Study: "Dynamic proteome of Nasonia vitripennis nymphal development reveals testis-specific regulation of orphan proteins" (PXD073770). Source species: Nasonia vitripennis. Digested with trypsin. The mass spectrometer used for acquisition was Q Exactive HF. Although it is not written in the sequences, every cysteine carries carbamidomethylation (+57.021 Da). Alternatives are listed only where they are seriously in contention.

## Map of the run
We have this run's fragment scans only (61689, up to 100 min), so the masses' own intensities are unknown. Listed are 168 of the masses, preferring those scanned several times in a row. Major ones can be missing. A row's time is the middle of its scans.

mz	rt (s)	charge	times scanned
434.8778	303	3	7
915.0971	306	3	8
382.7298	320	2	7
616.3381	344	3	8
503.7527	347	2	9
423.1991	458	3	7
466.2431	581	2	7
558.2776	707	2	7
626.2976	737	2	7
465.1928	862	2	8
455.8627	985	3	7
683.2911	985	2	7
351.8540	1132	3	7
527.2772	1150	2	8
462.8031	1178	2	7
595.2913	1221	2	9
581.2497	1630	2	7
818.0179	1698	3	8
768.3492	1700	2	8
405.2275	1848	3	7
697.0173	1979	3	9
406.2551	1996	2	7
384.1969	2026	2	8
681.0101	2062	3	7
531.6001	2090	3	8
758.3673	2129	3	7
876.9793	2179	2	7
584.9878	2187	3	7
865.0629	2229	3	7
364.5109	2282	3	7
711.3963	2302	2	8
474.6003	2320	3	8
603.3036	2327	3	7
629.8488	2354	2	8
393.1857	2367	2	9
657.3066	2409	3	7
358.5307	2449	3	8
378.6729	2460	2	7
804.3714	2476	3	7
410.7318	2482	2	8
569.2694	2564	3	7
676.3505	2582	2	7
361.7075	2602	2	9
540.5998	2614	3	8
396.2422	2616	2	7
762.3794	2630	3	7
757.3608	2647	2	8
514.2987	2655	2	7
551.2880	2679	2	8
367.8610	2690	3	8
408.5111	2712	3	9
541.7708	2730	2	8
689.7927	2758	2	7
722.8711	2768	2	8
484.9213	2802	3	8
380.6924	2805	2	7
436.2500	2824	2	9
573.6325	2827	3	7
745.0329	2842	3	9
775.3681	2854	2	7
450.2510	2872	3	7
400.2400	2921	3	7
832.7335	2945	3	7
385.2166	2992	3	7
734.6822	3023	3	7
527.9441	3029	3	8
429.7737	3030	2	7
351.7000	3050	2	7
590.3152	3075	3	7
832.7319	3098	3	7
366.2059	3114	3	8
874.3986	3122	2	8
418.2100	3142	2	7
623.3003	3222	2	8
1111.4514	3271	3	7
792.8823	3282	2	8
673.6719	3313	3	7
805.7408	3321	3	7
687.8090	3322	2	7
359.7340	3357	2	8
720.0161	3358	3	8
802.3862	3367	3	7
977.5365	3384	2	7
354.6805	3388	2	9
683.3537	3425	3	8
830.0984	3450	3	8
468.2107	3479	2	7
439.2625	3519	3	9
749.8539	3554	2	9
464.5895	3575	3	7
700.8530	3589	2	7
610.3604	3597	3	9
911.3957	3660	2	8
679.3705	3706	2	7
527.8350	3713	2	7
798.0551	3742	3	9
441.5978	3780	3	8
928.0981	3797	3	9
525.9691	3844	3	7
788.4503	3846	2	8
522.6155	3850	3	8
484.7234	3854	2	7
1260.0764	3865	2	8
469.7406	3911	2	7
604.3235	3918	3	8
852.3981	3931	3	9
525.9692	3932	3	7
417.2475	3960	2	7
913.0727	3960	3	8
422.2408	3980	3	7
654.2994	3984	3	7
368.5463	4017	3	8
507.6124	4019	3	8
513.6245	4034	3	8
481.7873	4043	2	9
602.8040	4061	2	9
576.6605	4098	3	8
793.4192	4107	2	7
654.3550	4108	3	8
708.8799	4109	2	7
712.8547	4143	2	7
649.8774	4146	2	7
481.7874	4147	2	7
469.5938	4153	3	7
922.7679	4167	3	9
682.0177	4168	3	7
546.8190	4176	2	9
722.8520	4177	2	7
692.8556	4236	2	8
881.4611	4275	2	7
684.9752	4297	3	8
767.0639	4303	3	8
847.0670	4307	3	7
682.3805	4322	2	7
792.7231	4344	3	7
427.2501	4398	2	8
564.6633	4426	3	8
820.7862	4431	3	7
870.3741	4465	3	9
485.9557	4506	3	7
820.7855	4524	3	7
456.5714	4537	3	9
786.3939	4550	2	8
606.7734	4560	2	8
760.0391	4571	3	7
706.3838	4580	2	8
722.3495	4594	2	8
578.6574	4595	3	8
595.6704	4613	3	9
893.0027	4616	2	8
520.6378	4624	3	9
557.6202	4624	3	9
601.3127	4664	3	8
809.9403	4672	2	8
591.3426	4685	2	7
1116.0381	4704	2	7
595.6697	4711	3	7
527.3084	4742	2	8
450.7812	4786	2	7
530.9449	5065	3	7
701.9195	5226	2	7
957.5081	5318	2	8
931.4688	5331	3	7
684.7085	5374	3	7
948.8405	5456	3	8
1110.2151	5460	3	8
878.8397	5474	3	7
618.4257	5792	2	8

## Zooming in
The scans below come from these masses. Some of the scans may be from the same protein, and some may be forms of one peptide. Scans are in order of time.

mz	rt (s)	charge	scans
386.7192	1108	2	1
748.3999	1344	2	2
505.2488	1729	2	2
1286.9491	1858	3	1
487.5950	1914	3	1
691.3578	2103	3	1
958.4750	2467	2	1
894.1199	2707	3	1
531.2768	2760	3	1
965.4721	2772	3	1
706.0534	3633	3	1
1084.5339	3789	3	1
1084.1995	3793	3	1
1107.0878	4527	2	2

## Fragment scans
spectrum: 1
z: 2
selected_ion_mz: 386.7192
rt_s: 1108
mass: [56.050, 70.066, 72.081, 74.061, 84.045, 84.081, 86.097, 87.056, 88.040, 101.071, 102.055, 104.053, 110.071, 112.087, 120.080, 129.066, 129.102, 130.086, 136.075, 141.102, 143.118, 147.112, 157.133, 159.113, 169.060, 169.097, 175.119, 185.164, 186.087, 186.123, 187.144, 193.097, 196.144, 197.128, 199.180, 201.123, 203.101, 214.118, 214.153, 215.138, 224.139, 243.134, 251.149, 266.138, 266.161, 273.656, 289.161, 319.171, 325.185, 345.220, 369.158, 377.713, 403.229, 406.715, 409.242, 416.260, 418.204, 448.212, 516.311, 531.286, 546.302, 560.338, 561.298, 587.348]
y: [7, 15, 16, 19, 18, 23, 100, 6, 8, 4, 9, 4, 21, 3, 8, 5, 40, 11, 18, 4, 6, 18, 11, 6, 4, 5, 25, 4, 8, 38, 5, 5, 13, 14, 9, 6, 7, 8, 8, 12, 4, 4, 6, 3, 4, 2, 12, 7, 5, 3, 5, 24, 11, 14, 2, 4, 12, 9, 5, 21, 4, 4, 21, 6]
Possible sequences:
  ANALVER, high, 85%
Source protein: Nucleoprotein TPR (A0A7M7PX75)
Labelled peaks: 86.097: imm(L/I); 175.119: y1; 377.713: prec-H2O^2; 84.045: imm(E-H2O); 72.081: imm(V); 403.229: y3; 102.055: imm(E); 186.087: b2; 587.348: y5; 87.056: imm(N); 516.311: y4; 169.060: b2-NH3; 112.087: imm(R-NH3)

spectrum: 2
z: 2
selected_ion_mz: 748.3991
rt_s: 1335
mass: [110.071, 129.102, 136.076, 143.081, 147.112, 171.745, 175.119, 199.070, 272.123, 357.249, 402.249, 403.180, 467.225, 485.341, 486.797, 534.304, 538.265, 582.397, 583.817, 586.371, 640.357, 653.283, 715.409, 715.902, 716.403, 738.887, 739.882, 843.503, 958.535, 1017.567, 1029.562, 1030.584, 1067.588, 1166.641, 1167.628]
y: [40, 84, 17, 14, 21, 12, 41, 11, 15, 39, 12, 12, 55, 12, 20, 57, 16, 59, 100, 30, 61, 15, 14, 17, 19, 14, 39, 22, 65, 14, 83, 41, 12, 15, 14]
Possible sequences:
  SELHADKEALVQR, very high, 99%
Source protein: Nucleoprotein TPR (A0A7M7PX75)
Labelled peaks: 583.817: y10^2; 1029.562: y9; 958.535: y8; 640.357: y11^2; 467.225: b4; 175.119: y1; 110.071: imm(H); 739.882: prec-NH3^2; 586.371: y5; 843.503: y7; 538.265: b5; 653.283: b6; 1166.641: y10; 715.409: y6; 402.249: y3; 199.070: b2-H2O

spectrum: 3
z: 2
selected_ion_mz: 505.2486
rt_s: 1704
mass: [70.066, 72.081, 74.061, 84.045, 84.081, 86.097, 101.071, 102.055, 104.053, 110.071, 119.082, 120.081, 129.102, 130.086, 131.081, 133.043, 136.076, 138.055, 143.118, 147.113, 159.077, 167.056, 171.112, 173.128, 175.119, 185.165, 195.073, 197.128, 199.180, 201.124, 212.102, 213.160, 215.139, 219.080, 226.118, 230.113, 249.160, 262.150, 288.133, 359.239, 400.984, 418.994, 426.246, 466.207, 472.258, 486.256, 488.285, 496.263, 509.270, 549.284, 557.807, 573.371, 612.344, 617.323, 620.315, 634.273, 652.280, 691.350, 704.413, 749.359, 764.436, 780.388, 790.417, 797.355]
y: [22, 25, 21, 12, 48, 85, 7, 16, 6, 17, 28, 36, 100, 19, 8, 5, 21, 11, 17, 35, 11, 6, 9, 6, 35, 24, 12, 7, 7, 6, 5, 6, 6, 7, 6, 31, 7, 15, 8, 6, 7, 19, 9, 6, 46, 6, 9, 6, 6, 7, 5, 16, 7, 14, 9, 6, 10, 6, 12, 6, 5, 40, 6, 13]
Possible sequences:
  TQYEELAR, high, 90%
Source protein: Nucleoprotein TPR (A0A7M7PX75)
Labelled peaks: 86.097: imm(L/I); 780.388: y6; 175.119: y1; 230.113: b2; 74.061: a1; 136.076: imm(Y); 102.055: imm(E); 617.323: y5; 84.045: imm(E-H2O); 488.285: y4; 101.071: imm(Q); 359.239: y3; 212.102: b2-H2O

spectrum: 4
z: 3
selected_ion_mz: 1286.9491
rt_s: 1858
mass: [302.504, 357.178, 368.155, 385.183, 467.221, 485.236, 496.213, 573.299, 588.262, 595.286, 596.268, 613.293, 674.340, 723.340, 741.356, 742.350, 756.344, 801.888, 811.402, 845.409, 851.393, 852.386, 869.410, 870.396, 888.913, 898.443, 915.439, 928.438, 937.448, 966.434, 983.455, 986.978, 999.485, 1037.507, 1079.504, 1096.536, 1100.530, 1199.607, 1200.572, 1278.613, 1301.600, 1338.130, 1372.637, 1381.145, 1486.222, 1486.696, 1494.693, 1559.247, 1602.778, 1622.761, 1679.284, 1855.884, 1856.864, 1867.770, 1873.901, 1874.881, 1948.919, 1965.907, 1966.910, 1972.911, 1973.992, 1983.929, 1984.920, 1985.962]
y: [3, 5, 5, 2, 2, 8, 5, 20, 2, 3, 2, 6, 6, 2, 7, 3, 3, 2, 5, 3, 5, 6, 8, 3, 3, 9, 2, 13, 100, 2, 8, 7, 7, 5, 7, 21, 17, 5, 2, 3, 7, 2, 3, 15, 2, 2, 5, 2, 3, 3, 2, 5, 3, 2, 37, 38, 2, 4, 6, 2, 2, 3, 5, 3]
Possible sequences:
  VEQQQQQNISTDQQQTVPSSSTQSVTTSHTPNSQK selected as M+2, high, 95%
Source protein: Nucleoprotein TPR (A0A7M7PX75)
Labelled peaks: 937.448: y18^2; 1873.901: y18; 1096.536: b9; 573.299: y5; 1100.530: y10; 1381.145: y26^2; 928.438: y18-H2O^2; 898.443: y8; 869.410: b7; 983.455: b8; 485.236: b4; 986.978: y19^2; 741.356: b6; 999.485: y9; 1079.504: b9-NH3; 613.293: b5; 1966.910: b17-NH3; 674.340: y6; 852.386: b7-NH3; 1199.607: y11; 851.393: b7-H2O; 1494.693: y28^2; 1984.920: b17+i; 1855.884: b34^2; 1037.507: y20^2; 357.178: b3; 811.402: y7; 1965.907: b17-H2O; 1983.929: b17; 1278.613: y24-NH3^2; 1622.761: y30^2; 595.286: b5-H2O; 845.409: y16^2; 1602.778: y15; 1372.637: y26-NH3^2; 1856.864: y18-NH3; 888.913: y17^2; 596.268: b5-NH3; 588.262: internal PSSSTQ; 966.434: b8-NH3; 385.183: internal QQQ; 723.340: b6-H2O; 467.221: b4-H2O; 1486.222: y28-NH3^2; 801.888: y15^2

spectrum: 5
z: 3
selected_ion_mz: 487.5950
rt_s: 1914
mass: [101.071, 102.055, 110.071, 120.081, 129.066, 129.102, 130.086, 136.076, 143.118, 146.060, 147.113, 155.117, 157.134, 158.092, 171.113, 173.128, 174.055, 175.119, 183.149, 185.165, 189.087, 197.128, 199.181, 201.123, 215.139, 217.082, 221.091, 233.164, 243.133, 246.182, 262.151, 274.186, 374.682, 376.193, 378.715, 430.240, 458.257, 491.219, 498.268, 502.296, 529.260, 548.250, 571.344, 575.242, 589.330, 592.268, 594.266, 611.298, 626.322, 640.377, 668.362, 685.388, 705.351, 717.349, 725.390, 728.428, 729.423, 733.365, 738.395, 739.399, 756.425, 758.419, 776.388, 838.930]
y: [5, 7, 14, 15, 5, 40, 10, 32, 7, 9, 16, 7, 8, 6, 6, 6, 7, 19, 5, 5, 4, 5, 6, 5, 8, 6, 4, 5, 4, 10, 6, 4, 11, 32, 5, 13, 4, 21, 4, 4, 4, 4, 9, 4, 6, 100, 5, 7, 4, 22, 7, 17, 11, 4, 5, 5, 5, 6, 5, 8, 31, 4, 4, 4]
Possible sequences:
  KVETLNAITDSNR, very high, 99%
Source protein: Nucleoprotein TPR (A0A7M7PX75)
Labelled peaks: 592.268: y5; 376.193: y3; 756.425: b7; 491.219: y4; 175.119: y1; 685.388: b6; 705.351: y6; 571.344: b5; 739.399: b7-NH3; 215.139: internal TL; 668.362: b6-NH3; 102.055: imm(E); 217.082: internal TD; 158.092: y1-NH3; 378.715: b7^2; 728.428: a7; 197.128: internal TL-H2O; 776.388: y7; 458.257: b4; 189.087: internal TD-CO; 575.242: y5-NH3

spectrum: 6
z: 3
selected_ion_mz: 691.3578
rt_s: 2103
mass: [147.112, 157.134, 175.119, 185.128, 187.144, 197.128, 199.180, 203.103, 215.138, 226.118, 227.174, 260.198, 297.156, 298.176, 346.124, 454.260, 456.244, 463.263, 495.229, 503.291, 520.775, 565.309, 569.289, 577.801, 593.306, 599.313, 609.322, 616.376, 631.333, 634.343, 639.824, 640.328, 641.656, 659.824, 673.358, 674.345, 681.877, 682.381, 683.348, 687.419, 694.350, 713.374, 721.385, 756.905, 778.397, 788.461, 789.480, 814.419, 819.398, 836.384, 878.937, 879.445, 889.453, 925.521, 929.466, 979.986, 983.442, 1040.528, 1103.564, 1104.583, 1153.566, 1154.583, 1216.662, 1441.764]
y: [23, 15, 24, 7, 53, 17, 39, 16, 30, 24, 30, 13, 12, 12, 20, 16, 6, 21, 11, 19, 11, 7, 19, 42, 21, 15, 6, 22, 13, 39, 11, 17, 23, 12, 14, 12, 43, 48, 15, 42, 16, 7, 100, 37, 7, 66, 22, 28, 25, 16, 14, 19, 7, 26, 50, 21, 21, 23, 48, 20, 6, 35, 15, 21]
Possible sequences:
  ITTEDAPQISQEKENQLK, very high, 99%
Source protein: Nucleoprotein TPR (A0A7M7PX75)
Labelled peaks: 721.385: y12^2; 187.144: a2; 929.466: y16^2; 1103.564: y9; 756.905: y13^2; 215.138: b2; 814.419: y14^2; 147.112: y1; 979.986: y17^2; 1441.764: y12; 346.124: internal TED; 879.445: y15^2+i; 197.128: b2-H2O; 1216.662: y10; 878.937: y15^2; 260.198: y2; 631.333: y5; 298.176: b3-H2O; 297.156: internal APQ
Apparently also in the isolation window: ILNDHTALATGVR (2+), giving 175.119: y1; 227.174: b2; 456.244: b4; 503.291: y5; 593.306: b5; 616.376: y6; 694.350: b6; 788.461: y8; 925.521: y9; 1154.583: y11

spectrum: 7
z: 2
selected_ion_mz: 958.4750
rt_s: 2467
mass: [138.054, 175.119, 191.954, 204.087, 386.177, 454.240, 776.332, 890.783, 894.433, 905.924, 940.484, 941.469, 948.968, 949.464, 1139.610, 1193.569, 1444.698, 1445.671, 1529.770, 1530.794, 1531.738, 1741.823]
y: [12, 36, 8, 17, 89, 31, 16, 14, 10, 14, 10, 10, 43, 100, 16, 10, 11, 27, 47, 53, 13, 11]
Possible sequences:
  RNDGFGEAVSSPQVPQAR selected as M+1, low, 60%
Source protein: Nucleoprotein TPR (A0A7M7PX75), if the peptide is right
Labelled peaks: 949.464: prec-NH3^2; 386.177: b3; 1529.770: y15; 948.968: prec-H2O^2; 175.119: y1; 454.240: y4-NH3; 1139.610: y11; 776.332: b7; 1741.823: y17-NH3

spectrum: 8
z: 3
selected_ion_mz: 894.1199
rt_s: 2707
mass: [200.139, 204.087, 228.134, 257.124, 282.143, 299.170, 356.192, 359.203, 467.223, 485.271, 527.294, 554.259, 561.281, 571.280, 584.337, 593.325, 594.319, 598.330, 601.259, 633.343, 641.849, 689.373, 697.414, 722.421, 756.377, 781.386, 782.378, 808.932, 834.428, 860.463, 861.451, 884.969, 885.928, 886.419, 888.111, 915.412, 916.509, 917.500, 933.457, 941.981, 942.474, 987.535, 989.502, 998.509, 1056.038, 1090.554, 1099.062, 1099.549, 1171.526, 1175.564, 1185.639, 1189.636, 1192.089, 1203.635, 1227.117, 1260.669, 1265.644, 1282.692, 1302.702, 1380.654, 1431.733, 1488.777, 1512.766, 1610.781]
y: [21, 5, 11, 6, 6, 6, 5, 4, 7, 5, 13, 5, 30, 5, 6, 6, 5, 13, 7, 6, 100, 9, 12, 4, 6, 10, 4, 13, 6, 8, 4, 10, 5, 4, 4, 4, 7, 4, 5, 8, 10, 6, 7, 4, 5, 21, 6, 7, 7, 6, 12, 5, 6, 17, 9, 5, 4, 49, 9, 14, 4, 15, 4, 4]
Possible sequences:
  QVAGQSNINTGVNDPPTANIKPMSAR, very high, 99%
Source protein: Nucleoprotein TPR (A0A7M7PX75)
Labelled peaks: 641.849: y12^2; 1282.692: y12; 561.281: y5; 1090.554: y21-NH3^2; 200.139: a2; 1380.654: b14-H2O; 1185.639: y11; 228.134: b2; 781.386: b8-NH3; 884.969: y17^2; 689.373: y6; 1227.117: y24^2; 941.981: y18^2; 989.502: y19-H2O^2; 916.509: y8; 467.223: b5-NH3; 593.325: y11^2; 834.428: y16^2; 282.143: b3-NH3; 299.170: b3; 1099.062: y21^2; 756.377: y14^2; 257.124: internal AGQ; 633.343: y12-NH3^2; 987.535: y9; 485.271: y9-H2O^2; 554.259: b6-NH3; 356.192: b4; 933.457: y18-NH3^2; 571.280: b6; 888.111: prec-H2O^3; 998.509: y19^2; 1265.644: b13-H2O

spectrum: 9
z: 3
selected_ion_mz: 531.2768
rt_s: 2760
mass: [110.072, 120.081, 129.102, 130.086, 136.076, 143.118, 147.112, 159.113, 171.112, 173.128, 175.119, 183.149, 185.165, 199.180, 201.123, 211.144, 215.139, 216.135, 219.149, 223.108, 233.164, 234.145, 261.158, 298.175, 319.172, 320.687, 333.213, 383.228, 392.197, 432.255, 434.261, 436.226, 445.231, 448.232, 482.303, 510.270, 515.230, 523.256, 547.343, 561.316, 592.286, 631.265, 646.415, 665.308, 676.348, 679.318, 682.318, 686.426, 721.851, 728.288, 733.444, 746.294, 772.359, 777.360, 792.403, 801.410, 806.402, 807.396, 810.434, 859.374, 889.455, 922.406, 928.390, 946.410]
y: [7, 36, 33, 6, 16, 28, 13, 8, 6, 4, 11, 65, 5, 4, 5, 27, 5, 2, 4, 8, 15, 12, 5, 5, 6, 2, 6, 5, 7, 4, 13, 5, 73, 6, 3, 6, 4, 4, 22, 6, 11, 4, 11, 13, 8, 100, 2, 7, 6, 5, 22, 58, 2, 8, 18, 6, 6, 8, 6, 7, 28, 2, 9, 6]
Possible sequences:
  EREDTDISVLTVSK, very high, 99%
Source protein: Nucleoprotein TPR (A0A7M7PX75)
Labelled peaks: 746.294: b6; 129.102: y1-H2O; 733.444: y7; 547.343: y5; 434.261: y4; 147.112: y1; 234.145: y2; 646.415: y6; 928.390: b8-H2O; 859.374: b7; 946.410: b8; 130.086: y1-NH3; 333.213: y3; 728.288: b6-H2O; 436.226: y12^3; 631.265: b5; 216.135: y2-H2O
Apparently also in the isolation window: GIPISCISGR (2+), giving 171.112: b2; 175.119: y1; 319.172: y3; 432.255: y4; 592.286: y5; 679.318: y6; 792.403: y7; 889.455: y8

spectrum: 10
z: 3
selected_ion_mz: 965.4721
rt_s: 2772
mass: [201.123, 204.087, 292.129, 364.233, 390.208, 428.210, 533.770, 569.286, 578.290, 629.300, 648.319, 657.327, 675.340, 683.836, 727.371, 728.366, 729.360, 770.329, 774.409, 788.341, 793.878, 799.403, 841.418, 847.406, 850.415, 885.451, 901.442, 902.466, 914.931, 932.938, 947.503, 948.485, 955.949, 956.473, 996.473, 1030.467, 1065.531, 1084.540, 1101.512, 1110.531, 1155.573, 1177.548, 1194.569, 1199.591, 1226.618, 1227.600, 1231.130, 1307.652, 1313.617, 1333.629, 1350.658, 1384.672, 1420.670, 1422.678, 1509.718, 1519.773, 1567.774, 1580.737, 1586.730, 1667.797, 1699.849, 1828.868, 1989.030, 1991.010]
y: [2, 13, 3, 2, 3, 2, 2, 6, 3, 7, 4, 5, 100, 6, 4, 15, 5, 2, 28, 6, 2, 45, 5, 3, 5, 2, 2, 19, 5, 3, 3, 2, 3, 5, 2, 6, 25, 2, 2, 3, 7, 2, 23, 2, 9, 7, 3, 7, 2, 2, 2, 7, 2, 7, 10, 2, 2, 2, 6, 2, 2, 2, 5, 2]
Possible sequences:
  SRQQEVAPSTAASASDIEYQVPTSSQR selected as M+1, very high, 99%
Source protein: Nucleoprotein TPR (A0A7M7PX75)
Labelled peaks: 675.340: y6; 799.403: b7; 774.409: y7; 1065.531: y9; 1194.569: y10; 902.466: y8; 728.366: b6; 1509.718: y13; 1226.618: b12; 1307.652: y11; 1155.573: b11; 1384.672: b14; 1422.678: y12; 629.300: b5; 1586.730: b16; 569.286: b11-H2O^2; 683.836: b14-H2O^2; 914.931: b18^2; 850.415: b17^2; 657.327: b13^2; 841.418: b17-H2O^2; 648.319: b13-H2O^2; 292.129: internal YQ; 955.949: y18^2; 390.208: y3; 578.290: y5; 1667.797: y15; 996.473: b19^2; 1101.512: b21-NH3^2; 885.451: y8-NH3; 1828.868: b18; 793.878: b16^2; 1177.548: y10-NH3; 428.210: internal QEVA; 1580.737: y14; 1699.849: b17; 1084.540: b10; 533.770: b10-H2O^2

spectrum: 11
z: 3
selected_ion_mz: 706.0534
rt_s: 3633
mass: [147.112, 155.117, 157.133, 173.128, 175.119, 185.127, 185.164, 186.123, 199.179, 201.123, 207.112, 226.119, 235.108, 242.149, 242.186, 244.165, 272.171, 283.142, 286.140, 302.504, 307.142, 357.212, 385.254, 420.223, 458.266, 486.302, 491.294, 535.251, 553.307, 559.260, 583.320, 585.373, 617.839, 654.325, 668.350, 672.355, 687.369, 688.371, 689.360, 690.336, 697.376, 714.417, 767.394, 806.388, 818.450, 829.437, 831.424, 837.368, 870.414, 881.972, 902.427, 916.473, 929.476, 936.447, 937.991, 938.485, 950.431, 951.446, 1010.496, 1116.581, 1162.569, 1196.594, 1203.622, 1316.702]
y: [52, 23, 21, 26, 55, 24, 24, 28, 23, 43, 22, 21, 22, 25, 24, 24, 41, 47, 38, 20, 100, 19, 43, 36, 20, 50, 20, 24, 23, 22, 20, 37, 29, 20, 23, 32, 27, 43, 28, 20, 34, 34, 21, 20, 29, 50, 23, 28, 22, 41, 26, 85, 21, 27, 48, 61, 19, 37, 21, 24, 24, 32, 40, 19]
Possible sequences:
  IKDVTDKLSSLSDEVTPLR, very high, 99%
Source protein: Nucleoprotein TPR (A0A7M7PX75)
Labelled peaks: 916.473: y8; 175.119: y1; 829.437: y7; 486.302: y4; 937.991: y17^2; 385.254: y3; 1203.622: y11; 585.373: y5; 714.417: y6; 672.355: b6; 1116.581: y10; 242.186: b2; 929.476: y17-NH3^2; 1316.702: y12; 357.212: b3

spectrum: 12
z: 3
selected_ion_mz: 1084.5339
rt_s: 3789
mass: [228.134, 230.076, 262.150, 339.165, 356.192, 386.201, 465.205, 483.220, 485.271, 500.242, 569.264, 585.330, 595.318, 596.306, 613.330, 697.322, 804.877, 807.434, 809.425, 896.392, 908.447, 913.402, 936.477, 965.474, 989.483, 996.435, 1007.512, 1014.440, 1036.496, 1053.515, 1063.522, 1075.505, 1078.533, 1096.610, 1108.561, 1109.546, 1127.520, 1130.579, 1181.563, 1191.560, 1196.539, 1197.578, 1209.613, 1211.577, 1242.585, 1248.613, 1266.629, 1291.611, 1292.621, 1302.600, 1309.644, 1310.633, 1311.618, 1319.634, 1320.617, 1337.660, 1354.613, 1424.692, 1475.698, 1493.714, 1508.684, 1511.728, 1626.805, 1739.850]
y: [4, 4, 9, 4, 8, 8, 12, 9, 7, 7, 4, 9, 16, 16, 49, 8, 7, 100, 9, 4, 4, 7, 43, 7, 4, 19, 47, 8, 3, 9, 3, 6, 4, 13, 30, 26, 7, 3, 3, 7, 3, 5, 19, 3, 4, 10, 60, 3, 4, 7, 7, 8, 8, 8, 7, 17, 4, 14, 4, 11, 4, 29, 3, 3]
Possible sequences:
  QVQSGLPTNQQQSETISSAGTTAEPSTFISR selected as M+1, very high, 99%
Source protein: Nucleoprotein TPR (A0A7M7PX75)
Labelled peaks: 807.434: y7; 1266.629: y12; 613.330: b6; 1007.512: y9; 936.477: y8; 1108.561: y10; 1511.728: y15; 1209.613: y11; 1337.660: y13; 596.306: b6-NH3; 595.318: b6-H2O; 1424.692: y14; 1493.714: y15-H2O; 1248.613: y12-H2O; 585.330: a6; 483.220: b5-NH3; 262.150: y2; 697.322: internal PTNQQQ; 1310.633: y25-H2O^2; 356.192: b3; 386.201: internal QSGL; 1319.634: y25^2; 1309.644: b12; 500.242: b5; 339.165: b3-NH3; 228.134: b2; 569.264: internal PTNQQ; 1292.621: b12-NH3; 1508.684: b14-NH3; 908.447: b9-NH3; 1211.577: y23-H2O^2; 1036.496: b10-NH3; 1739.850: b16

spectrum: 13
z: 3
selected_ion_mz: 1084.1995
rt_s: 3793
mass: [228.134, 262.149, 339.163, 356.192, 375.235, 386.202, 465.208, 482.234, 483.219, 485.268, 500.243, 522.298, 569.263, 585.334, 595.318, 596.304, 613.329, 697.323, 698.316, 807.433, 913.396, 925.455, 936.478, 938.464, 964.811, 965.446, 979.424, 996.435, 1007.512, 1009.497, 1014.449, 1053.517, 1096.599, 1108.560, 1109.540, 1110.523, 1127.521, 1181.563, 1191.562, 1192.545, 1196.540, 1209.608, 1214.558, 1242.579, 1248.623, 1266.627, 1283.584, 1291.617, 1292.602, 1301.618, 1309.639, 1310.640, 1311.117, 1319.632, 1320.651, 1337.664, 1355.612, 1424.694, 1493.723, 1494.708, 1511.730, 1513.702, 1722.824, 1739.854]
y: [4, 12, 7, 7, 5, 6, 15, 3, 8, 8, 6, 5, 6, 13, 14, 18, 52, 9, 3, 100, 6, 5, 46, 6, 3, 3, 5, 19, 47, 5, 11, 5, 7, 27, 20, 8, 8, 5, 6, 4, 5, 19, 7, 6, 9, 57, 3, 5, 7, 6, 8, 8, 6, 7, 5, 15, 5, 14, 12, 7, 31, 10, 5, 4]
Possible sequences:
  QVQSGLPTNQQQSETISSAGTTAEPSTFISR, very high, 99%
Source protein: Nucleoprotein TPR (A0A7M7PX75)
Labelled peaks: 807.433: y7; 1266.627: y12; 613.329: b6; 1007.512: y9; 936.478: y8; 1511.730: y15; 1108.560: y10; 1209.608: y11; 596.304: b6-NH3; 1337.664: y13; 595.318: b6-H2O; 1424.694: y14; 585.334: a6; 1493.723: y15-H2O; 262.149: y2; 697.323: internal PTNQQQ; 1248.623: y12-H2O; 483.219: b5-NH3; 1310.640: b12+i; 1309.639: b12; 1319.632: y25^2; 339.163: b3-NH3; 1494.708: y15-NH3; 356.192: b3; 386.202: internal QSGL; 1311.117: y25-NH3^2; 500.243: b5; 569.263: internal PTNQQ; 522.298: y4; 1053.517: b10; 375.235: y3; 1722.824: b16-NH3; 1320.651: y13-NH3; 1739.854: b16; 228.134: b2; 482.234: b5-H2O

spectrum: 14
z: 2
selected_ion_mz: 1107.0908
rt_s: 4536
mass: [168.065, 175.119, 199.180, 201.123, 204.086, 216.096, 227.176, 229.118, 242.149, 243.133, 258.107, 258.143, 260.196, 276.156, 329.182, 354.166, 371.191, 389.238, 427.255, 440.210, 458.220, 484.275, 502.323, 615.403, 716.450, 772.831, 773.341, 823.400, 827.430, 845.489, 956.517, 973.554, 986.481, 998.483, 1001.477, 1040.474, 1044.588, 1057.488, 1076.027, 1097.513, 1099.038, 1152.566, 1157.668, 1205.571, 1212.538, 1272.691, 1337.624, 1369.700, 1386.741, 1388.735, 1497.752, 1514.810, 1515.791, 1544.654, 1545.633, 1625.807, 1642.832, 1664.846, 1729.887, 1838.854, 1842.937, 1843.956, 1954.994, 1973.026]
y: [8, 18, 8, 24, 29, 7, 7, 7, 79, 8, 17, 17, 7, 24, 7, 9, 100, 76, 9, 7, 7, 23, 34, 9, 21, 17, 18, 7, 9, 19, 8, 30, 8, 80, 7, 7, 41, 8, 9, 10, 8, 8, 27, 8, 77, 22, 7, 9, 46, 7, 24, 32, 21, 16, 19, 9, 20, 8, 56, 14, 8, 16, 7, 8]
Possible sequences:
  LQELSQQNDLAQETLILEK, very high, 99%
Source protein: Nucleoprotein TPR (A0A7M7PX75)
Labelled peaks: 371.191: b3; 242.149: b2; 389.238: y3; 1729.887: y15; 1386.741: y12; 1044.588: y9; 502.323: y4; 1514.810: y13; 973.554: y8; 1157.668: y10; 276.156: y2; 1497.752: y13-NH3; 201.123: internal LS; 484.275: b4; 1272.691: y11; 716.450: y6; 1642.832: y14; 845.489: y7; 258.107: internal QE; 258.143: y2-H2O; 1625.807: y14-NH3; 615.403: y5; 354.166: b3-NH3; 1369.700: y12-NH3; 827.430: b7; 199.180: internal LI-CO; 956.517: y8-NH3; 243.133: internal EL; 329.182: internal LSQ; 227.176: internal LI; 229.118: internal DL; 1954.994: y17-NH3; 458.220: internal QELS; 216.096: internal SQ

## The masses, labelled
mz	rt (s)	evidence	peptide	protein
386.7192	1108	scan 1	ANALVER	Nucleoprotein TPR (A0A7M7PX75)
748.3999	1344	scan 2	SELHADKEALVQR	Nucleoprotein TPR (A0A7M7PX75)
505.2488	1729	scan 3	TQYEELAR	Nucleoprotein TPR (A0A7M7PX75)
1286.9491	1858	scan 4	VEQQQQQNISTDQQQTVPSSSTQSVTTSHTPNSQK selected as M+2	Nucleoprotein TPR (A0A7M7PX75)
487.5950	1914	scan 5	KVETLNAITDSNR	Nucleoprotein TPR (A0A7M7PX75)
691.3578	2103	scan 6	ITTEDAPQISQEKENQLK	Nucleoprotein TPR (A0A7M7PX75)
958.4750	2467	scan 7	RNDGFGEAVSSPQVPQAR selected as M+1 (uncertain)	Nucleoprotein TPR (A0A7M7PX75), if the peptide is right
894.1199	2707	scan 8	QVAGQSNINTGVNDPPTANIKPMSAR	Nucleoprotein TPR (A0A7M7PX75)
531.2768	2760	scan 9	EREDTDISVLTVSK	Nucleoprotein TPR (A0A7M7PX75)
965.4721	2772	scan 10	SRQQEVAPSTAASASDIEYQVPTSSQR selected as M+1	Nucleoprotein TPR (A0A7M7PX75)
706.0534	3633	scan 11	IKDVTDKLSSLSDEVTPLR	Nucleoprotein TPR (A0A7M7PX75)
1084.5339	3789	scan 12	QVQSGLPTNQQQSETISSAGTTAEPSTFISR selected as M+1	Nucleoprotein TPR (A0A7M7PX75)
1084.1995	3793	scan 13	QVQSGLPTNQQQSETISSAGTTAEPSTFISR	Nucleoprotein TPR (A0A7M7PX75)
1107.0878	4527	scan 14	LQELSQQNDLAQETLILEK	Nucleoprotein TPR (A0A7M7PX75)

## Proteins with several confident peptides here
- Scans 1, 2, 3, 4, 5, 6, 8, 9, 10, 11, 12, 13 and 14: 12 peptides of Nucleoprotein TPR (A0A7M7PX75). These scans cover residues 1109-1127, 1258-1271, 1278-1290, 1303-1321, 1352-1358, 1484-1491, 1510-1527, 1649-1661, 1668-1693, 1813-1847, 1880-1906 and 1975-2005 of its 2352 residues. Scan 7 may belong here too.